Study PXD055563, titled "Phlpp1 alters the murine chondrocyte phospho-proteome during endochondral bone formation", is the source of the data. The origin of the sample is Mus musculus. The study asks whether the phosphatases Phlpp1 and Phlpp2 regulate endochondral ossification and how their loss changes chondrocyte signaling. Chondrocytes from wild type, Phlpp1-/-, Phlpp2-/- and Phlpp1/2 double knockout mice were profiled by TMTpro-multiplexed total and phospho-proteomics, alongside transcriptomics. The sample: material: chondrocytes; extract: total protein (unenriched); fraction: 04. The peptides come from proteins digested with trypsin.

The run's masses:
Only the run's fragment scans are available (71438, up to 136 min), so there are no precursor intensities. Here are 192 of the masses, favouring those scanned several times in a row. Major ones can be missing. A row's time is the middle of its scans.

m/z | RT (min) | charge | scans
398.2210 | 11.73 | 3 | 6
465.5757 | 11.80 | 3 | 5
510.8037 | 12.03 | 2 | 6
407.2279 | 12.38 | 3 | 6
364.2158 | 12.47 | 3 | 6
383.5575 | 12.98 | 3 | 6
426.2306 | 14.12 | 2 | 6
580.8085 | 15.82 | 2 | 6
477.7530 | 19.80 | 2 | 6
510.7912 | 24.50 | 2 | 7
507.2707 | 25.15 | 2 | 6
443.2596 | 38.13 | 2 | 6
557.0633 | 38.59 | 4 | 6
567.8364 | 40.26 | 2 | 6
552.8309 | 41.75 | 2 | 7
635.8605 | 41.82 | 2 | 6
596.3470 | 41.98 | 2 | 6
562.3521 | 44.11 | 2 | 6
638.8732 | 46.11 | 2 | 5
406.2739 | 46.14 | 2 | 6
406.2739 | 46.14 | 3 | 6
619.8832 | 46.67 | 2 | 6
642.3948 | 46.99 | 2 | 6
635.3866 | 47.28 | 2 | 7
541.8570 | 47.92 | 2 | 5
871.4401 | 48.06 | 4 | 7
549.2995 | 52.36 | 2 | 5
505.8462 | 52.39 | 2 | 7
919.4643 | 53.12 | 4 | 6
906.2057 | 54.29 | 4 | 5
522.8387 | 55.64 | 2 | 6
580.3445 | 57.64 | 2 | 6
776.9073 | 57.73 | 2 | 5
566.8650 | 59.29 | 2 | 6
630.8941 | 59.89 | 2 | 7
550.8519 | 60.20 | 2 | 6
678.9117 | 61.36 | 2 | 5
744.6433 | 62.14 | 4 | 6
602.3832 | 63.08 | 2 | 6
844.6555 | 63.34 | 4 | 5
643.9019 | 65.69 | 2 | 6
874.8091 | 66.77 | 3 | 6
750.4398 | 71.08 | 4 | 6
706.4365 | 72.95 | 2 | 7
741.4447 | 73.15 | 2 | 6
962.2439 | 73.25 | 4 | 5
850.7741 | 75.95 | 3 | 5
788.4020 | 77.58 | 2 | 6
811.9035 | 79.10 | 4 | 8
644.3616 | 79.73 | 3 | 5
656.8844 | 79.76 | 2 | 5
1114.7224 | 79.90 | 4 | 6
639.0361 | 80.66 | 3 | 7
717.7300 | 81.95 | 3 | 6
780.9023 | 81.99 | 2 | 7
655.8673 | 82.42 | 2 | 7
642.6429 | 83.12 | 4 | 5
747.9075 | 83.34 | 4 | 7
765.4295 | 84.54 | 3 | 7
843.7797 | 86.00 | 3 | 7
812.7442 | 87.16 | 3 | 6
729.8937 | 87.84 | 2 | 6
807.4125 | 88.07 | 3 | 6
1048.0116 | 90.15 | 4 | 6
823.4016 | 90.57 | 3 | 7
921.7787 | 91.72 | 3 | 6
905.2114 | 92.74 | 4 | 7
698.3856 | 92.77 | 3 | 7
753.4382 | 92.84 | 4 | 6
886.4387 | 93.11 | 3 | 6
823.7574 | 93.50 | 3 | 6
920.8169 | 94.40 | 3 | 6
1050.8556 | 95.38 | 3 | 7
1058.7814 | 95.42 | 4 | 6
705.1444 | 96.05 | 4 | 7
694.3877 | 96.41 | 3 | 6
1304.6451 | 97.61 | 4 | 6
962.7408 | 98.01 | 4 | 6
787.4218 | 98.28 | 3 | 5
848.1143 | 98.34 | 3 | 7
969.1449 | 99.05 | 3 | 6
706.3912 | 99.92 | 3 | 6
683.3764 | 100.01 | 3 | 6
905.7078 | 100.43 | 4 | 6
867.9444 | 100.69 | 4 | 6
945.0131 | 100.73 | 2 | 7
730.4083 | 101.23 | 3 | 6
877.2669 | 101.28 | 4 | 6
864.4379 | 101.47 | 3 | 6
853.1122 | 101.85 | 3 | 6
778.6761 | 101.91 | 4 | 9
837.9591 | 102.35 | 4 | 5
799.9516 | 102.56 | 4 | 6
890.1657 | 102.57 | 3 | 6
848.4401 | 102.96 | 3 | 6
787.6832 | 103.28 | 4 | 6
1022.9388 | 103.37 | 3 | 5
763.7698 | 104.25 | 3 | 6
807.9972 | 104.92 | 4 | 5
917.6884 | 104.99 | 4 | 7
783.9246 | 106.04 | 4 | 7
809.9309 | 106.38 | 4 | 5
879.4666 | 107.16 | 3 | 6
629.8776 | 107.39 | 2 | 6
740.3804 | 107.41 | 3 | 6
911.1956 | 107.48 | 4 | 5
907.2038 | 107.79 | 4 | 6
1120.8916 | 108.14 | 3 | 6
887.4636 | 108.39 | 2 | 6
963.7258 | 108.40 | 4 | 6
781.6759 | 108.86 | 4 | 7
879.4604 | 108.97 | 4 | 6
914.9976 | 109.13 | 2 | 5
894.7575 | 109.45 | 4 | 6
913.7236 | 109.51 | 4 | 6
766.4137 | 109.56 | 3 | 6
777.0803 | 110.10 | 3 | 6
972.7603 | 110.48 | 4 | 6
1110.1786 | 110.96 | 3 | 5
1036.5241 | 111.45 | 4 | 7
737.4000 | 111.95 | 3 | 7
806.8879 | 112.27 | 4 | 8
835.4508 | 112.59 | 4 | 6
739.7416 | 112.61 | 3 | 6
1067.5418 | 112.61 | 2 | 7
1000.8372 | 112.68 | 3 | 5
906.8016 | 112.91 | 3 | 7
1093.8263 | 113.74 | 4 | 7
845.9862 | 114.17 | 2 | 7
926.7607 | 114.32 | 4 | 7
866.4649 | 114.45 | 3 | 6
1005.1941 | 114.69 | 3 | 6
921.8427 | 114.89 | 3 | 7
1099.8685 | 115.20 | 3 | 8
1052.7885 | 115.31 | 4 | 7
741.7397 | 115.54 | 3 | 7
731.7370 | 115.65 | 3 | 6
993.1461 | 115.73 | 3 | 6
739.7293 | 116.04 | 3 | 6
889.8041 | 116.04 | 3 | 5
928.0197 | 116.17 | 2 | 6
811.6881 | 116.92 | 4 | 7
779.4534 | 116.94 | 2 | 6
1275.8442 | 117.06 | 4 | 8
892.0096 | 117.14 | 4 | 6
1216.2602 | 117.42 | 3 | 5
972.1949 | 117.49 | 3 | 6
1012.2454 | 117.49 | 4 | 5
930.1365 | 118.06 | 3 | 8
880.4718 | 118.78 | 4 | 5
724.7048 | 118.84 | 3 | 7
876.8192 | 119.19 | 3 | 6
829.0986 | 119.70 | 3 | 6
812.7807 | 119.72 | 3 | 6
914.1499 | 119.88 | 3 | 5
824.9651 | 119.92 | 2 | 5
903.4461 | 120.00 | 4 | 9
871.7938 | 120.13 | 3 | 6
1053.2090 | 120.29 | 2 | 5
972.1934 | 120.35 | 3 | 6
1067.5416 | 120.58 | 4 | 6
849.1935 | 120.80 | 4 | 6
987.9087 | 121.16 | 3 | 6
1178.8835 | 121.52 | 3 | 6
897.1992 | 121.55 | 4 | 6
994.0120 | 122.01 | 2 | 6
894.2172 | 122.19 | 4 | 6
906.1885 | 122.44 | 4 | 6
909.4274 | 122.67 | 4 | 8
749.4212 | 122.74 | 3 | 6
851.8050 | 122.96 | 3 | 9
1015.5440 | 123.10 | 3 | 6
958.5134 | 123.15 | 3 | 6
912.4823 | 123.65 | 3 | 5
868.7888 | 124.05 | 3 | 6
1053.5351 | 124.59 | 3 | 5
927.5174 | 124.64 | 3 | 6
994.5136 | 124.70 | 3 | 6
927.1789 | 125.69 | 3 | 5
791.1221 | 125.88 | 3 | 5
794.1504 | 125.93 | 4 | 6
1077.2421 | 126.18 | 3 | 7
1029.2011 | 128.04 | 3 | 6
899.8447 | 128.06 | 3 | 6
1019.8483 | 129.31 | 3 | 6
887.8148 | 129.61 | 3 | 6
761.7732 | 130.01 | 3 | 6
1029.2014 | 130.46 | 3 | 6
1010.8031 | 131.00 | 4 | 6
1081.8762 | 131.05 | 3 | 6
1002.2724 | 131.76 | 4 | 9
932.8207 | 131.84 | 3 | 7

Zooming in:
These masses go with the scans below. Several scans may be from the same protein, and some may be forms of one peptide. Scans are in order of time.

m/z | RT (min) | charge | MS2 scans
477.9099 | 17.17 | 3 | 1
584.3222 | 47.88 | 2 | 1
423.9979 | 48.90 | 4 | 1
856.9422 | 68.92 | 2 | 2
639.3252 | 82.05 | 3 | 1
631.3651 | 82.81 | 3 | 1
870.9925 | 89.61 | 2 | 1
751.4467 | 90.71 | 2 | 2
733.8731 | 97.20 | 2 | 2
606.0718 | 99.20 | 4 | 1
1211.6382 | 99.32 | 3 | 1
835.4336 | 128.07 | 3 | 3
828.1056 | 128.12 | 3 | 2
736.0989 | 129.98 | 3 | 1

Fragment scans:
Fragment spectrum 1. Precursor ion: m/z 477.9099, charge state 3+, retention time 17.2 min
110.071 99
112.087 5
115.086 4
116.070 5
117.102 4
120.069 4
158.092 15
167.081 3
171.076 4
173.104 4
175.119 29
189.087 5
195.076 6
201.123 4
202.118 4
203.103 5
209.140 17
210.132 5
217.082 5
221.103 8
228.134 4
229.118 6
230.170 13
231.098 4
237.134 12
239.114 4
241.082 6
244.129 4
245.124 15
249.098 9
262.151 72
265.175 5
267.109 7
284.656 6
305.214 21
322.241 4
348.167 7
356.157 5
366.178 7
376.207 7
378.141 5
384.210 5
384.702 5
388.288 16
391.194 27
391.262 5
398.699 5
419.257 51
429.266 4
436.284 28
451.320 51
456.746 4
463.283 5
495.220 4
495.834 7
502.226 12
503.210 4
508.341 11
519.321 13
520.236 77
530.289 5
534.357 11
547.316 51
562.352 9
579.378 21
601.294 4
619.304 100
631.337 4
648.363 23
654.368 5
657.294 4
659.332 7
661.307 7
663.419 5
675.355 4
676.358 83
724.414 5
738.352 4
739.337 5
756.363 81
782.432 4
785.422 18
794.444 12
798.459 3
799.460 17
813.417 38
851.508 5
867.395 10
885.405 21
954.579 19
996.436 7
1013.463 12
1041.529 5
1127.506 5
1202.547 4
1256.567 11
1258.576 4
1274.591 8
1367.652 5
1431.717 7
Peak assignments: 619.304 is y5, 110.071 is Imm-H, 676.358 is b3, 756.363 is y6, 520.236 is y4, 262.151 is y2, 547.316 is b2, 419.257 is b1, 813.417 is b4, 175.119 is y1, 391.194 is y3, 648.363 is a3, 305.214 is whole tag, 885.405 is y7, 785.422 is a4, 209.140 is internal-HV-CO, 158.092 is y1-NH3, 245.124 is y2-NH3, 519.321 is a2, 237.134 is internal-HV, 502.226 is y4-H2O, 1013.463 is y8, 867.395 is y7-H2O, 249.098 is internal-EH-H2O, 366.178 is internal-EHV, 659.332 is b3-NH3, 1431.717 is precursor, 267.109 is internal-EH, 996.436 is y8-NH3, 348.167 is internal-EHV-H2O, 229.118 is internal-VE, 189.087 is internal-ES-CO, 1041.529 is b6, 391.262 is a1, 398.699 is b4-NH3^2, 112.087 is Imm-R-NH3, 530.289 is b2-NH3, 739.337 is y6-NH3, 217.082 is internal-ES, 495.220 is internal-EHVE, 601.294 is y5-H2O, 456.746 is b5^2, 503.210 is y4-NH3, 201.123 is internal-VE-CO, 239.114 is internal-EH-CO, 738.352 is y6-H2O
Peptide: [TMTpro]-NQEHVEESR (confidence 99%)

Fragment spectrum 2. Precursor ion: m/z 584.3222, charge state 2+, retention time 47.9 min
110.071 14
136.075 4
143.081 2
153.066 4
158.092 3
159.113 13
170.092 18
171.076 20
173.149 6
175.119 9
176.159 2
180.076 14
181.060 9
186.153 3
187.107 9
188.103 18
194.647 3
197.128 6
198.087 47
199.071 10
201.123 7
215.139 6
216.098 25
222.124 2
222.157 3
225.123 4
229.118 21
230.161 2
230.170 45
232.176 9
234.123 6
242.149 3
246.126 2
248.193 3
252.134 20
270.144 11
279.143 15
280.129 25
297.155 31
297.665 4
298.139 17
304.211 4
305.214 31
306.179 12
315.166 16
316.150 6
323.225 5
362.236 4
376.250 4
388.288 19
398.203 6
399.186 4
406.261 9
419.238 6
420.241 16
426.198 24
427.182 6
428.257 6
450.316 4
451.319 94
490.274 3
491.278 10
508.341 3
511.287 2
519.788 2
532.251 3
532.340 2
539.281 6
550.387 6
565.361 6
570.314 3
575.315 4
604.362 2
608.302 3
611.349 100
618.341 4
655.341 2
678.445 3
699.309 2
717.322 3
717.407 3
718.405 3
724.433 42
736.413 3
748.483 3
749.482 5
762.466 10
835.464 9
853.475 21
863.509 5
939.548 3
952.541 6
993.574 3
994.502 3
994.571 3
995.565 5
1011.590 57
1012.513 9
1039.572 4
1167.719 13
Peak assignments: 611.349 is y2, 451.319 is y1, 198.087 is b2-H2O, 724.433 is y3, 305.214 is whole tag, 297.155 is b3-H2O, 216.098 is b2, 426.198 is b4-H2O, 229.118 is internal-VE, 853.475 is y4, 188.103 is a2, 298.139 is b3-NH3, 315.166 is b3, 159.113 is internal-SV-CO, 199.071 is b2-NH3, 187.107 is internal-SV, 835.464 is y4-H2O, 201.123 is internal-VE-CO, 427.182 is b4-NH3, 952.541 is y5, 316.150 is internal-SVE, 539.281 is b5-H2O, 1039.572 is y6, 575.315 is precursor-H2O^2, 717.322 is b6, 511.287 is y6-H2O^2, 699.309 is b6-H2O
Peptide: QSVELC[Carbamidomethyl]K[TMTpro] (confidence 99%)

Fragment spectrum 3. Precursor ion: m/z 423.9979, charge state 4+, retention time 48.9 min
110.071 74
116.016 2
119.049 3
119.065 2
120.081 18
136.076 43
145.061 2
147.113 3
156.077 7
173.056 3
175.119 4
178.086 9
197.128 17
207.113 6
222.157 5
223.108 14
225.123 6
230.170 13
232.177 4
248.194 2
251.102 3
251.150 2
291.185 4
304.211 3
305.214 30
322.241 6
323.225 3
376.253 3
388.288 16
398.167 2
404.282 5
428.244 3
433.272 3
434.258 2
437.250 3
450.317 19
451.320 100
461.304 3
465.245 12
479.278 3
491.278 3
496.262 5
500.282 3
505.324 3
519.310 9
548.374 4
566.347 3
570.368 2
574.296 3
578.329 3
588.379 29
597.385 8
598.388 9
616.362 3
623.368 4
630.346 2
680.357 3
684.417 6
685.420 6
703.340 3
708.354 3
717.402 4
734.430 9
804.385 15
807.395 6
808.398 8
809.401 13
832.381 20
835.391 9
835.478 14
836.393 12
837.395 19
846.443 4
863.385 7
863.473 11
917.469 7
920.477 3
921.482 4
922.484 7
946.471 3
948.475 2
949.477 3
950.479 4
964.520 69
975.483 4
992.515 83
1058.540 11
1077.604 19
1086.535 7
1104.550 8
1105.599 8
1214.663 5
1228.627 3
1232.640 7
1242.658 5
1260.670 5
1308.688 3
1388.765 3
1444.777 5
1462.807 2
Peak assignments: 451.320 is y1, 992.515 is b5, 110.071 is Imm-H, 964.520 is a5, 305.214 is whole tag, 588.379 is y2, 1077.604 is a6, 835.478 is a4, 465.245 is b1, 863.473 is b4, 734.430 is b3, 1105.599 is b6, 1214.663 is a7, 1242.658 is b7, 846.443 is b4-NH3, 975.483 is b5-NH3, 717.402 is b3-NH3, 578.329 is b2, 437.250 is a1, 570.368 is y2-H2O
Peptide: [TMTpro]-C[Carbamidomethyl]LREEIHK[TMTpro] (confidence 99%)

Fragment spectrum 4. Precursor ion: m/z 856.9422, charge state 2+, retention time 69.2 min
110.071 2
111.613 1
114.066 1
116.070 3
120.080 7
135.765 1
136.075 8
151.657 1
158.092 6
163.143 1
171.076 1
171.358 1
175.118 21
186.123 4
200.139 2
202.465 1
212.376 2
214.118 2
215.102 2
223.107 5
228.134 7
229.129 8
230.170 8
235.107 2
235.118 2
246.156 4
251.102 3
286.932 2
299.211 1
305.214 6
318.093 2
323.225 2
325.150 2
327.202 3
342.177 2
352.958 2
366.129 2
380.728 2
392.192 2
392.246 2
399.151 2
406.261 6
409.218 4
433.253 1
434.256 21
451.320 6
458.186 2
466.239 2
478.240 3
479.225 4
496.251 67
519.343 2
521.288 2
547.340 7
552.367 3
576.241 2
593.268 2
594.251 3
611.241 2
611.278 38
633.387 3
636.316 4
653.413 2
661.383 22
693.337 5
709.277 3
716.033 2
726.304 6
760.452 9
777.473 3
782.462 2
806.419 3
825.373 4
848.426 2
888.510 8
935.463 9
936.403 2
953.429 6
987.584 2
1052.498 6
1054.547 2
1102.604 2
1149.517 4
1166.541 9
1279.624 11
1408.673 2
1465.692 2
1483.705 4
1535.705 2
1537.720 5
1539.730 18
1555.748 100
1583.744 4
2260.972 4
Peak assignments: 496.251 is y4, 611.278 is y5, 661.383 is b3, 434.256 is b1, 175.118 is y1, 1279.624 is y11, 760.452 is b4, 1166.541 is y10, 136.075 is Imm-Y, 888.510 is b5, 229.129 is y2-NH3, 228.134 is internal-LN, 547.340 is b2, 726.304 is y6, 1052.498 is y9, 953.429 is y8, 406.261 is a1, 305.214 is whole tag, 158.092 is y1-NH3, 223.107 is internal-SY-CO, 1149.517 is y10-NH3, 825.373 is y7, 186.123 is internal-NV-CO, 246.156 is y2, 479.225 is y4-NH3, 409.218 is y3, 251.102 is internal-SY, 478.240 is y4-H2O, 633.387 is a3, 327.202 is internal-LNV, 709.277 is y6-NH3, 594.251 is y5-NH3, 342.177 is internal-NVQ, 987.584 is b6, 519.343 is a2, 458.186 is internal-QVDD, 214.118 is internal-NV, 318.093 is internal-DDS, 936.403 is y8-NH3, 848.426 is precursor-NH3^2, 392.192 is y3-NH3, 366.129 is internal-DSY, 593.268 is y5-H2O, 1102.604 is b7, 200.139 is internal-LN-CO, 215.102 is internal-VD, 235.107 is internal-YA
Peptide: [TMTpro]-ELNVQVDDSYAR (confidence 99%)

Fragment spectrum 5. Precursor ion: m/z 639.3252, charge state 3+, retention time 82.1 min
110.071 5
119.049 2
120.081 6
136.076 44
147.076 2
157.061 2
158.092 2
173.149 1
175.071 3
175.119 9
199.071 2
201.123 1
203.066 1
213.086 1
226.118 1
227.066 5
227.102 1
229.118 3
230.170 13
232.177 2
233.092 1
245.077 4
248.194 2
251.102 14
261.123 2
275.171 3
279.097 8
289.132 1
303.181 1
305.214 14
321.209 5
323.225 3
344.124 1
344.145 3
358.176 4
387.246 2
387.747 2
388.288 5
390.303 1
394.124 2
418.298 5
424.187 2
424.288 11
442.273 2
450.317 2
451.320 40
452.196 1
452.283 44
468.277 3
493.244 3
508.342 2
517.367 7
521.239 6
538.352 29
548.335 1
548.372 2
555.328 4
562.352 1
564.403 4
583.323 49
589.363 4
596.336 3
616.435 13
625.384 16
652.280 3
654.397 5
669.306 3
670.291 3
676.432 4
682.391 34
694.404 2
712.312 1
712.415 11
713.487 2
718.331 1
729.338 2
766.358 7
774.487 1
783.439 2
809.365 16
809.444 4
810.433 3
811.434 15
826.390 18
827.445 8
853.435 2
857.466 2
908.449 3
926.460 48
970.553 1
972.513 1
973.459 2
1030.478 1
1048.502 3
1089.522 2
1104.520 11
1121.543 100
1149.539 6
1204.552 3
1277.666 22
Peak assignments: 583.323 is b2, 926.460 is b5, 136.076 is Imm-Y, 452.283 is b1, 451.320 is y1, 682.391 is b3, 538.352 is y2, 625.384 is y3, 811.434 is b4, 251.102 is internal-DY-CO, 305.214 is whole tag, 712.415 is y4, 424.288 is a1, 279.097 is internal-DY, 827.445 is y5, 120.081 is Imm-F, 654.397 is a3, 227.066 is internal-ED-H2O, 555.328 is a2, 245.077 is internal-ED, 344.145 is internal-VED, 908.449 is b5-H2O, 175.071 is internal-SS, 1204.552 is b7, 229.118 is internal-VE, 783.439 is a4, 694.404 is y4-H2O, 157.061 is internal-SS-H2O, 394.124 is internal-DYD, 1089.522 is b6, 147.076 is internal-SS-CO, 203.066 is internal-DS, 201.123 is internal-VE-CO
Peptide: [TMTpro]-FMVEDYDSSSK[TMTpro] (confidence 99%)
Probable second peptide in the scan: [TMTpro]-IVVPPHLGYGEK[TMTpro], charge 3, m/z 639.72; its peaks: 517.367 is b2, 616.435 is b3, 713.487 is b4, 857.466 is y5, 970.553 is y6

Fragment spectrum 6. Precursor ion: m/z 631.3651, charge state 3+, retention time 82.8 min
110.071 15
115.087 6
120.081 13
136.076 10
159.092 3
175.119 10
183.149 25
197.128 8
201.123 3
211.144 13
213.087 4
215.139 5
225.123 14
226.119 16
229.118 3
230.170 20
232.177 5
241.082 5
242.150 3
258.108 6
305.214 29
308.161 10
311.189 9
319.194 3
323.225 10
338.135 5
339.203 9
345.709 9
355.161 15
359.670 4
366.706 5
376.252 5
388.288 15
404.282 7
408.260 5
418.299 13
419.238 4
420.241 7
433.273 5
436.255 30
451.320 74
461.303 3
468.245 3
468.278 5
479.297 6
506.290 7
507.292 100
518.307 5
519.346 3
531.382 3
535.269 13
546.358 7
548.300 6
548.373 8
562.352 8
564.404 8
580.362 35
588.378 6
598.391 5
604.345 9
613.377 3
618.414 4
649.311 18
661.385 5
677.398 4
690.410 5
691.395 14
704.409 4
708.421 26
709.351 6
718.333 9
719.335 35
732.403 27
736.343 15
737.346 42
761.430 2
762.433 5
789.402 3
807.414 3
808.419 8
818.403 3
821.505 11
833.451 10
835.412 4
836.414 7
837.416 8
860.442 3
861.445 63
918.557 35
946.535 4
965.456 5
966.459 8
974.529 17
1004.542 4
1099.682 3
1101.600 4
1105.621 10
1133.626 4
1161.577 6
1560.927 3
Peak assignments: 507.292 is b2, 451.320 is y1, 861.445 is b5, 918.557 is y5, 580.362 is y2, 436.255 is b1, 305.214 is whole tag, 732.403 is b4, 708.421 is y3, 183.149 is internal-LP-CO, 974.529 is b6, 226.119 is internal-PQ, 355.161 is internal-PQE, 691.395 is y3-NH3, 211.144 is internal-LP, 821.505 is y4, 833.451 is a5, 339.203 is internal-PLQ, 345.709 is y3-H2O^2, 604.345 is b3, 562.352 is y2-H2O, 258.108 is internal-QE, 479.297 is a2, 408.260 is a1, 690.410 is y3-H2O, 946.535 is a6, 704.409 is a4, 468.245 is internal-PQEL, 242.150 is internal-LQ
Peptide: [TMTpro]-MAPQELPLQEK[TMTpro] (confidence 99%)

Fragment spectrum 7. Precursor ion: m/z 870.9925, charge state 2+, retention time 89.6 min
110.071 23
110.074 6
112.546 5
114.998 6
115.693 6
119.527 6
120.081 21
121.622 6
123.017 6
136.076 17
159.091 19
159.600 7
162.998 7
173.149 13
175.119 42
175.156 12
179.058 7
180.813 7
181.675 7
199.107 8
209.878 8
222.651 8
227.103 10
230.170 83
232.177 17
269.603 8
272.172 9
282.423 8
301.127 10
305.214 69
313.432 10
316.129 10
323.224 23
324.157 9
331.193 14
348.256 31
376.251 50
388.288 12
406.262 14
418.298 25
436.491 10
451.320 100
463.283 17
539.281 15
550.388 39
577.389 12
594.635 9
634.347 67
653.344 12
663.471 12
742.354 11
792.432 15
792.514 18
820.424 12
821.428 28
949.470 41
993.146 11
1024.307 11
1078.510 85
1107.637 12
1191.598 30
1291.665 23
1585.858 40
Peak assignments: 451.320 is y1, 1078.510 is b7, 305.214 is whole tag, 634.347 is b4, 376.251 is b1, 949.470 is b6, 550.388 is y2, 348.256 is a1, 1191.598 is b8, 159.091 is Imm-W, 792.514 is y4, 463.283 is b2, 792.432 is a5, 663.471 is y3, 820.424 is b5, 1107.637 is y6, 316.129 is internal-WE, 301.127 is internal-NW
Peptide: [TMTpro]-ASGNWEELVK[TMTpro] (confidence 99%)

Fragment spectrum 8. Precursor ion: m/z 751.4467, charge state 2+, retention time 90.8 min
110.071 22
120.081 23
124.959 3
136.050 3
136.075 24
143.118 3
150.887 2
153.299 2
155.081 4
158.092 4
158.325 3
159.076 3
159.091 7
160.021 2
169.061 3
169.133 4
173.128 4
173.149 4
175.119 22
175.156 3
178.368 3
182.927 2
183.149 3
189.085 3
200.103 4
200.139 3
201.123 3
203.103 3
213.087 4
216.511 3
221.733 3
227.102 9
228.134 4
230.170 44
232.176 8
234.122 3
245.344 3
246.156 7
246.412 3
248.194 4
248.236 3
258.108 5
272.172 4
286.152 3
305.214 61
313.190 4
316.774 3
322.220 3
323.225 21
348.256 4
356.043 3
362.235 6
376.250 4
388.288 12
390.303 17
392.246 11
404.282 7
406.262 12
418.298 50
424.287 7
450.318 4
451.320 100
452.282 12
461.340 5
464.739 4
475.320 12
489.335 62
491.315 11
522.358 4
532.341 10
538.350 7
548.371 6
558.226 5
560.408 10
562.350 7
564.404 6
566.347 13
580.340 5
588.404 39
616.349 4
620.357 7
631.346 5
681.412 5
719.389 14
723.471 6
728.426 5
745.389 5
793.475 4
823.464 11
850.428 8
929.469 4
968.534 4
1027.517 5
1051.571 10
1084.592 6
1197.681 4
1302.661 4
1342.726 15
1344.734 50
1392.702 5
Peak assignments: 451.320 is y1, 305.214 is whole tag, 418.298 is b1, 120.081 is Imm-F, 390.303 is a1, 566.347 is y2, 475.320 is b2, 823.464 is b5, 1051.571 is b7, 562.350 is b3, 1084.592 is y7, 793.475 is y4
Peptide: [TMTpro]-LGSFNLDK[TMTpro] (confidence 98%)

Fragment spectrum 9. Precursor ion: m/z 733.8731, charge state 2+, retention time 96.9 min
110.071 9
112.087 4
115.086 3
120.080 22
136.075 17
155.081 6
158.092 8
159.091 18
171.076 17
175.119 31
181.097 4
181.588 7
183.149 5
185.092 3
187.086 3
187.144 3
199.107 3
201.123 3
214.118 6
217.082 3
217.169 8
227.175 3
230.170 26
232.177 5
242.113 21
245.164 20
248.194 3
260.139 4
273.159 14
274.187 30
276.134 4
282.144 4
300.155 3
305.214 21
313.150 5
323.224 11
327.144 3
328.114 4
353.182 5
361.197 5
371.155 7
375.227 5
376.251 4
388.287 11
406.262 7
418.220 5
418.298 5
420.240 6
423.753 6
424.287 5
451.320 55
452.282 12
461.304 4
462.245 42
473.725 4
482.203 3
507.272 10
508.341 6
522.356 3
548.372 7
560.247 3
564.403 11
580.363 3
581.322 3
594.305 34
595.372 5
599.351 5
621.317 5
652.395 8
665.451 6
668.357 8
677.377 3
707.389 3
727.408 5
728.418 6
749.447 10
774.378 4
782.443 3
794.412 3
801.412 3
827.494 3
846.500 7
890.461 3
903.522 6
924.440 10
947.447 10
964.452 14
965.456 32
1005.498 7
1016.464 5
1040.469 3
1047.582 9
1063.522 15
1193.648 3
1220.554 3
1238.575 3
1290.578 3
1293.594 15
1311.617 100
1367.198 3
Peak assignments: 462.245 is y3, 175.119 is y1, 120.080 is Imm-F, 305.214 is whole tag, 159.091 is Imm-W, 136.075 is Imm-Y, 452.282 is b1, 158.092 is y1-NH3, 1005.498 is b5, 599.351 is b2, 727.408 is b3, 424.287 is a1, 361.197 is y2, 112.087 is Imm-R-NH3, 560.247 is y4-NH3
Peptide: [TMTpro]-FFQYDTWR (confidence 99%)
Probable second peptide in the scan: [TMTpro]-SDSPTGDVLLDETLK[TMTpro], charge 3, m/z 733.41; its peaks: 451.320 is y1, 507.272 is b2, 564.403 is y2, 594.305 is b3, 665.451 is y3, 964.452 is b7, 1063.522 is b8

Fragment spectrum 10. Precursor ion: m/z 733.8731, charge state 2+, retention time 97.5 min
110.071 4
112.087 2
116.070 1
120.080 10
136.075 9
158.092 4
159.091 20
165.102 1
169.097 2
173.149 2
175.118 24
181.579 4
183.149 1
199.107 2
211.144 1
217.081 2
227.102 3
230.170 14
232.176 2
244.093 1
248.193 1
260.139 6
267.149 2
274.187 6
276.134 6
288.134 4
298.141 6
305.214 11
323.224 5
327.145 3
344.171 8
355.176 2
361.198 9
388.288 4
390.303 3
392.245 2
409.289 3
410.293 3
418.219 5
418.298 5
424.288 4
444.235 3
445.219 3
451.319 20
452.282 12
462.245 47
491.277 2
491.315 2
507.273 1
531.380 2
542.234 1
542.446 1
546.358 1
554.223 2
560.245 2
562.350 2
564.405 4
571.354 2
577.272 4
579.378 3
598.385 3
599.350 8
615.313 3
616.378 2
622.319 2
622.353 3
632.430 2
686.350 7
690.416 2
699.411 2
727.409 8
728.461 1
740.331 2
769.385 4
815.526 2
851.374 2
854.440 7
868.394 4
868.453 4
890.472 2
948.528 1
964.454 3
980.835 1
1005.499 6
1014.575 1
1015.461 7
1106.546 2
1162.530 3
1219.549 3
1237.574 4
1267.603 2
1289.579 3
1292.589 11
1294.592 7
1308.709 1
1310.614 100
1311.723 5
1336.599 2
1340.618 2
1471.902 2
The same precursor as scan 9. Shared peaks include scan 9's b1, b2, b3, b5, y1, y2 and y3.
Peak assignments: 462.245 is y3, 175.118 is y1, 159.091 is Imm-W, 452.282 is b1, 305.214 is whole tag, 120.080 is Imm-F, 136.075 is Imm-Y, 361.198 is y2, 727.409 is b3, 599.350 is b2, 344.171 is y2-NH3, 1015.461 is y7, 1005.499 is b5, 577.272 is y4, 424.288 is a1, 158.092 is y1-NH3, 868.394 is y6, 444.235 is y3-H2O, 445.219 is y3-NH3, 890.472 is b4, 699.411 is a3, 740.331 is y5, 560.245 is y4-NH3, 112.087 is Imm-R-NH3, 1106.546 is b6, 571.354 is a2, 851.374 is y6-NH3, 554.223 is internal-FQYD
Peptide: [TMTpro]-FFQYDTWR (confidence 99%)

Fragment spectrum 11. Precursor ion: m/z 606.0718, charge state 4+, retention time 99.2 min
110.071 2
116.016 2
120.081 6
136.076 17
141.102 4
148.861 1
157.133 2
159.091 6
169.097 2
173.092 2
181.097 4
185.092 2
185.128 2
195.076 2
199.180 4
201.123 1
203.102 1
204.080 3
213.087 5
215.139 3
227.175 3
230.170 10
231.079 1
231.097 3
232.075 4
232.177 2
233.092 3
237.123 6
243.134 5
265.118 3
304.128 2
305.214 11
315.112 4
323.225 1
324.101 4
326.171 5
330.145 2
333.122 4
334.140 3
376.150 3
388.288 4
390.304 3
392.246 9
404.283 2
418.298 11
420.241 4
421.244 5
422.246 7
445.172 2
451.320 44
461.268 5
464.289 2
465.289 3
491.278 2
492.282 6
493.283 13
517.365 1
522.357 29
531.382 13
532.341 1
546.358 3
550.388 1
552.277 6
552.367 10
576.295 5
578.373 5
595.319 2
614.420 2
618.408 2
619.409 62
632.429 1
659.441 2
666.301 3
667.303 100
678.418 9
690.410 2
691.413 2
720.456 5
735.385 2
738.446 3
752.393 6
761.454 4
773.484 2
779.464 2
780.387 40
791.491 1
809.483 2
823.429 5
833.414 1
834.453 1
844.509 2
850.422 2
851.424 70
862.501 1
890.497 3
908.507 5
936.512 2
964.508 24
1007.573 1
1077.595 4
Peak assignments: 667.303 is b3, 851.424 is b5, 619.409 is y3, 451.320 is y1, 780.387 is b4, 522.357 is y2, 964.508 is b6, 136.076 is Imm-Y, 305.214 is whole tag, 392.246 is b1, 552.277 is b2, 237.123 is internal-TY-CO, 752.393 is a4, 243.134 is internal-LE, 720.456 is y4, 823.429 is a5, 213.087 is internal-ET-H2O, 333.122 is internal-C[Carbamidomethyl]AT, 141.102 is internal-PA-CO, 324.101 is internal-YC[Carbamidomethyl], 315.112 is internal-C[Carbamidomethyl]AT-H2O, 1077.595 is b7, 232.075 is internal-C[Carbamidomethyl]A, 199.180 is internal-LL-CO, 204.080 is internal-C[Carbamidomethyl]A-CO, 215.139 is internal-LE-CO, 227.175 is internal-LL, 231.097 is internal-ET, 265.118 is internal-TY, 936.512 is a6, 773.484 is y5-H2O, 185.128 is internal-LA, 169.097 is internal-PA, 157.133 is internal-LA-CO, 173.092 is internal-AT, 833.414 is b5-H2O, 791.491 is y5, 203.102 is internal-ET-CO
Peptide: [TMTpro]-SC[Carbamidomethyl]DLALLETYC[Carbamidomethyl]ATPAK[TMTpro] (confidence 99%)

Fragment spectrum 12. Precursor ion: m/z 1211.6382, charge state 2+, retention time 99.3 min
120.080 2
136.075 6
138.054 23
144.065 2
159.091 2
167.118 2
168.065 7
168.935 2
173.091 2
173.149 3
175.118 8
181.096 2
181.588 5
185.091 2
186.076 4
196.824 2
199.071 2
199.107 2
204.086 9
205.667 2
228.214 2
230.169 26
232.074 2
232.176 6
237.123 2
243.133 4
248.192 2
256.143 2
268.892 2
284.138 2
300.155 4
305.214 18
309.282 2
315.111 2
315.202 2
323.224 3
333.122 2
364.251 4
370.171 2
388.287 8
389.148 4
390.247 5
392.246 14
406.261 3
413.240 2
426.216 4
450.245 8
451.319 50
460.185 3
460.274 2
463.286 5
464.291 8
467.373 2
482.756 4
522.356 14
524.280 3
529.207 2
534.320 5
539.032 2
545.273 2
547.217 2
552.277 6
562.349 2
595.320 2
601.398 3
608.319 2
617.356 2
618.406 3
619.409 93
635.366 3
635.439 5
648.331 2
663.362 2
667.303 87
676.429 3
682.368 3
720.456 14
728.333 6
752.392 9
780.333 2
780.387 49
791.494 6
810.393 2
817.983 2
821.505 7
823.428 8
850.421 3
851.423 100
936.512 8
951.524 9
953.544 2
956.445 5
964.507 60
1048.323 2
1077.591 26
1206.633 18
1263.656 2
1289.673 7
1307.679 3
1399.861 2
Peak assignments: 851.423 is b5, 619.409 is y3, 667.303 is b3, 964.507 is b6, 451.319 is y1, 780.387 is b4, 1077.591 is b7, 1206.633 is b8, 305.214 is whole tag, 522.356 is y2, 392.246 is b1, 720.456 is y4, 752.392 is a4, 951.524 is y6, 936.512 is a6, 823.428 is a5, 1289.673 is b9-H2O, 136.075 is Imm-Y, 791.494 is y5, 552.277 is b2, 243.133 is internal-LE, 364.251 is a1, 300.155 is internal-DLA, 389.148 is internal-C[Carbamidomethyl]DL, 460.185 is internal-C[Carbamidomethyl]DLA, 601.398 is y3-H2O, 1307.679 is b9, 524.280 is a2, 413.240 is internal-DLAL, 315.111 is internal-C[Carbamidomethyl]AT-H2O, 232.074 is internal-C[Carbamidomethyl]A, 333.122 is internal-C[Carbamidomethyl]AT, 199.107 is internal-TP, 608.319 is y8^2, 181.096 is internal-TP-H2O, 173.091 is internal-AT
Peptide: [TMTpro]-SC[Carbamidomethyl]DLALLETYC[Carbamidomethyl]ATPAK[TMTpro] as its M+1 isotope (confidence 99%)

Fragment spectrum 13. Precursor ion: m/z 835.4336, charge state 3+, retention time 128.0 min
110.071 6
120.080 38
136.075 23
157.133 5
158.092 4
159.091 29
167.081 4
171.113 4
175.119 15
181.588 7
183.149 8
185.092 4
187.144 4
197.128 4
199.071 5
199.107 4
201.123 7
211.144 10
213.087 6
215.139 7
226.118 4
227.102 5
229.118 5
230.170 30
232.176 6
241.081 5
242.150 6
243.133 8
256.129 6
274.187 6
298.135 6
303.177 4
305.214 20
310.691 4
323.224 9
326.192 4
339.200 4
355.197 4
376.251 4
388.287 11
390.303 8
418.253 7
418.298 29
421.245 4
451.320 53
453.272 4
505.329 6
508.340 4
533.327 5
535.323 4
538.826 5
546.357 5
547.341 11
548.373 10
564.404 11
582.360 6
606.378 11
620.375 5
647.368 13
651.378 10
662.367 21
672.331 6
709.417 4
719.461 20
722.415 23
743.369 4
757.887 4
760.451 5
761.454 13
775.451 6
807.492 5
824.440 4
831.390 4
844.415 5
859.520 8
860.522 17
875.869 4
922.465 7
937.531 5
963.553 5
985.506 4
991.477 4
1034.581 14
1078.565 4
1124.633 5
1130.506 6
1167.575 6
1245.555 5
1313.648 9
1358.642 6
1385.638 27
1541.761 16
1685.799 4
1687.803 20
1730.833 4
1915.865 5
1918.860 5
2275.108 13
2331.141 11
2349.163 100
Peak assignments: 451.320 is y1, 120.080 is Imm-F, 418.298 is b1, 136.075 is Imm-Y, 662.367 is b3, 305.214 is whole tag, 1541.761 is b11, 547.341 is b2, 1313.648 is y8, 390.303 is a1, 775.451 is b4, 582.360 is y2, 1078.565 is b7
Peptide: [TMTpro]-LEDLSESIVNDFAYMK[TMTpro], carrying a sodium ion in place of a proton (+21.982 Da) at an undetermined site (confidence 90%)

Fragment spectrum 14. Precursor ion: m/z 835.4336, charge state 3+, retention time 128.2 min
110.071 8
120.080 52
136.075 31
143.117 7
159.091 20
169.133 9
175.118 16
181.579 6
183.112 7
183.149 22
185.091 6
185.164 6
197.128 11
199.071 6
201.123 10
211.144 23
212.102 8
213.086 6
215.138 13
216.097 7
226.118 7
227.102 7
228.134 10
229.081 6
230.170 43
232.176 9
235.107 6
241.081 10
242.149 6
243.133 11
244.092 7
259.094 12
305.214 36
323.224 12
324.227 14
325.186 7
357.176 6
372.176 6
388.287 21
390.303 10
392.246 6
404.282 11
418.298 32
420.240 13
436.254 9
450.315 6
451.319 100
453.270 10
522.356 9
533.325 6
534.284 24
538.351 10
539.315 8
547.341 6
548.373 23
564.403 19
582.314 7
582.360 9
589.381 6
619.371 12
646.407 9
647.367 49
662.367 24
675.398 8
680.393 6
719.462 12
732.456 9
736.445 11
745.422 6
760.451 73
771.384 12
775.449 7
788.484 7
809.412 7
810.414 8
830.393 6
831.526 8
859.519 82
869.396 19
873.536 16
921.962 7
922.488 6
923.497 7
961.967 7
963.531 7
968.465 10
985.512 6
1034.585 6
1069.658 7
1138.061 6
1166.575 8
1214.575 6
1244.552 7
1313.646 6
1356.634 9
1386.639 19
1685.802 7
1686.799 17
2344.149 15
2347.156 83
The same precursor as scan 13 and at about the same time. Recurring here: scan 13's b1, b2, b3, b4, y1, y2 and y8.
Peak assignments: 451.319 is y1, 120.080 is Imm-F, 305.214 is whole tag, 418.298 is b1, 136.075 is Imm-Y, 662.367 is b3, 390.303 is a1, 582.360 is y2, 963.531 is y5, 921.962 is y13^2, 775.449 is b4, 1313.646 is y8, 547.341 is b2, 745.422 is y3, 1214.575 is y7
Peptide: [TMTpro]-LEDLSESIVNDFAYMK[TMTpro] and a sodium ion in place of a proton (+21.982 Da), position not fixed by the fragments (confidence 90%)

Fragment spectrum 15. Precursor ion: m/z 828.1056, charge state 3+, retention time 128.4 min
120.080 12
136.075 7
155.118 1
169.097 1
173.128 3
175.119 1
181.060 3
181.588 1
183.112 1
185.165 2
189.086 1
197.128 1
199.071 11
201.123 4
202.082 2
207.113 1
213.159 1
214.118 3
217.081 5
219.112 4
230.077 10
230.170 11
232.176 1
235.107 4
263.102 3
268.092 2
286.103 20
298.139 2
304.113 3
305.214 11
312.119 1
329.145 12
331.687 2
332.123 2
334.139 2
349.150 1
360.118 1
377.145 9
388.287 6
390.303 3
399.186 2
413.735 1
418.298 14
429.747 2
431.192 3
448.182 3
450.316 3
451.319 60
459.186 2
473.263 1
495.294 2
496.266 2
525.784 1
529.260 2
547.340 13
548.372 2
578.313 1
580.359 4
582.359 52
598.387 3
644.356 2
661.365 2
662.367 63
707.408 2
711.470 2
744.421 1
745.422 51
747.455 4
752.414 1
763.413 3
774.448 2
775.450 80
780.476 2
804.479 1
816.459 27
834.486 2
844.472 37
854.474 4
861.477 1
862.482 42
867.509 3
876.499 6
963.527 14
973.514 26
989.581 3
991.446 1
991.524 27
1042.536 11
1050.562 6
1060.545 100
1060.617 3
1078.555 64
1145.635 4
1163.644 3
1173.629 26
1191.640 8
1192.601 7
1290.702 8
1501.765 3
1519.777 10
Compared with scan 13, the neutral mass is about 21.98 Da lighter. The peaks in common include that scan's b1, b2, b3, b4, b7, y1 and y2. Shifted by that mass: scan 13's b11 to 1519.777.
Peak assignments: 1060.545 is b7-H2O, 775.450 is b4, 1078.555 is b7, 662.367 is b3, 451.319 is y1, 582.359 is y2, 745.422 is y3, 862.482 is b5, 844.472 is b5-H2O, 816.459 is y4, 991.524 is b6, 1173.629 is b8-H2O, 973.514 is b6-H2O, 286.103 is internal-SES-H2O, 418.298 is b1, 963.527 is y5, 547.340 is b2, 329.145 is internal-VND, 120.080 is Imm-F, 305.214 is whole tag, 199.071 is internal-SE-H2O, 230.077 is internal-ND, 1519.777 is b11, 377.145 is internal-NDF, 1191.640 is b8, 1290.702 is b9, 136.075 is Imm-Y, 1192.601 is y7, 1050.562 is a7, 217.081 is internal-SE, 235.107 is internal-AY, 201.123 is internal-LS, 747.455 is a4, 219.112 is internal-FA, 173.128 is internal-LS-CO, 214.118 is internal-VN, 263.102 is internal-DF, 1163.644 is a8, 390.303 is a1, 304.113 is internal-SES, 448.182 is internal-NDFA, 1501.765 is b11-H2O, 185.165 is internal-IV-CO, 334.139 is internal-DFA, 644.356 is b3-H2O, 202.082 is internal-ND-CO, 834.486 is a5, 189.086 is internal-SE-CO, 213.159 is internal-IV, 207.113 is internal-AY-CO, 183.112 is internal-LS-H2O
Peptide: [TMTpro]-LEDLSESIVNDFAYMK[TMTpro] (confidence 98%)

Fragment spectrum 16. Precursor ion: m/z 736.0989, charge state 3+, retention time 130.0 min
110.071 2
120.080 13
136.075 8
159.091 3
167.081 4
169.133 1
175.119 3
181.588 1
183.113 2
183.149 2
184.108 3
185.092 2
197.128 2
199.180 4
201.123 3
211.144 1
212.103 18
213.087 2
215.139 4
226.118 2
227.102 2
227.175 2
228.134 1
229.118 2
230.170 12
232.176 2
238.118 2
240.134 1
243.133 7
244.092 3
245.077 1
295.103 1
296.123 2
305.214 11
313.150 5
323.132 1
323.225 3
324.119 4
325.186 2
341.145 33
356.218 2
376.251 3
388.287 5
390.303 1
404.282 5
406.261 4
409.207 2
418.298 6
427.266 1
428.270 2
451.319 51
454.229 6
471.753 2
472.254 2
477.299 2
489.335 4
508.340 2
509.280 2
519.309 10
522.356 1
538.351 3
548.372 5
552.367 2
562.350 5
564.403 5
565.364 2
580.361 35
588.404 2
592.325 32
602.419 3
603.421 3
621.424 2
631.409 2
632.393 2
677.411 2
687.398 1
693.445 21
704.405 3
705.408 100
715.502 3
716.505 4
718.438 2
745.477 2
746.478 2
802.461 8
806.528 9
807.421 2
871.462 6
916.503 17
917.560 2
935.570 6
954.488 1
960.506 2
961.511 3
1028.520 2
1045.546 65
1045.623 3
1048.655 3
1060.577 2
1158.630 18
Peak assignments: 705.408 is b4, 1045.546 is b7, 451.319 is y1, 580.361 is y2, 341.145 is internal-PNE, 592.325 is b3, 693.445 is y3, 212.103 is internal-PN, 1158.630 is b8, 916.503 is b6, 305.214 is whole tag, 806.528 is y4, 802.461 is b5, 243.133 is internal-EL, 935.570 is y5, 454.229 is internal-LPNE, 562.350 is y2-H2O, 215.139 is internal-EL-CO, 199.180 is internal-LI-CO, 406.261 is b1, 244.092 is internal-NE, 1048.655 is y6, 201.123 is internal-DL-CO, 184.108 is internal-PN-CO, 356.218 is internal-ELI, 477.299 is b2, 325.186 is internal-LPN, 1028.520 is b7-NH3, 227.175 is internal-LI, 677.411 is a4, 229.118 is internal-DL, 917.560 is y5-H2O, 183.149 is internal-LP-CO, 323.132 is internal-PNE-H2O, 211.144 is internal-LP, 687.398 is b4-H2O
Peptide: [TMTpro]-TADLPNELIELLEK[TMTpro] (confidence 99%)

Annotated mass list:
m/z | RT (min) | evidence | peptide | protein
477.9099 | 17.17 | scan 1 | [TMTpro]-NQEHVEESR | Fap
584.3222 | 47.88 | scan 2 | QSVELC[Carbamidomethyl]K[TMTpro] | Cltc
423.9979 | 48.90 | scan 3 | [TMTpro]-C[Carbamidomethyl]LREEIHK[TMTpro] | Tmed10
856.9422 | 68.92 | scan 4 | [TMTpro]-ELNVQVDDSYAR | Plcd1
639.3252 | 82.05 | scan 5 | [TMTpro]-FMVEDYDSSSK[TMTpro] | Plcd1
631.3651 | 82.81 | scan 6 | [TMTpro]-MAPQELPLQEK[TMTpro] | Xrcc4
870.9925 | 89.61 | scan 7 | [TMTpro]-ASGNWEELVK[TMTpro] | Cltc
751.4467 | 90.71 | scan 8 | [TMTpro]-LGSFNLDK[TMTpro] | Xrcc4
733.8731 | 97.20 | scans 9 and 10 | [TMTpro]-FFQYDTWR | Igf2
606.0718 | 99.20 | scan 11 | [TMTpro]-SC[Carbamidomethyl]DLALLETYC[Carbamidomethyl]ATPAK[TMTpro] | Igf2
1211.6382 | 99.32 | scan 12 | [TMTpro]-SC[Carbamidomethyl]DLALLETYC[Carbamidomethyl]ATPAK[TMTpro] as its M+1 isotope | Igf2
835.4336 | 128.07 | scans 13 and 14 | [TMTpro]-LEDLSESIVNDFAYMK[TMTpro] plus a sodium ion in place of a proton (+21.982 Da), site not determined | Tmed10
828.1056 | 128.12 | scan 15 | [TMTpro]-LEDLSESIVNDFAYMK[TMTpro] | Tmed10
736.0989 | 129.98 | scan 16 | [TMTpro]-TADLPNELIELLEK[TMTpro] | Cltc

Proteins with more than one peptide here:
- Scans 2, 7 and 16: 3 peptides of Clathrin heavy chain 1 (Cltc, Q68FD5). These scans cover residues 997-1010, 1146-1155 and 1523-1529 of its 1675 residues.
- Scans 3, 13, 14 and 15: 2 peptides of Transmembrane emp24 domain-containing protein 10 (Tmed10, Q9D1D4). These scans cover residues 43-50 and 154-169 of its 219 residues.
- Scans 4 and 5: 2 peptides of 1-phosphatidylinositol 4,5-bisphosphate phosphodiesterase delta-1 (Plcd1, Q8R3B1). These scans cover residues 171-182 and 702-712 of its 756 residues.
- Scans 6 and 8: 2 peptides of DNA repair protein XRCC4 (Xrcc4, Q924T3). These scans cover residues 108-115 and 280-290 of its 326 residues.
- Scans 9, 10, 11 and 12: 2 peptides of Insulin-like growth factor 2 (Igf2, P09535). These scans cover residues 74-89 and 113-120 of its 180 residues.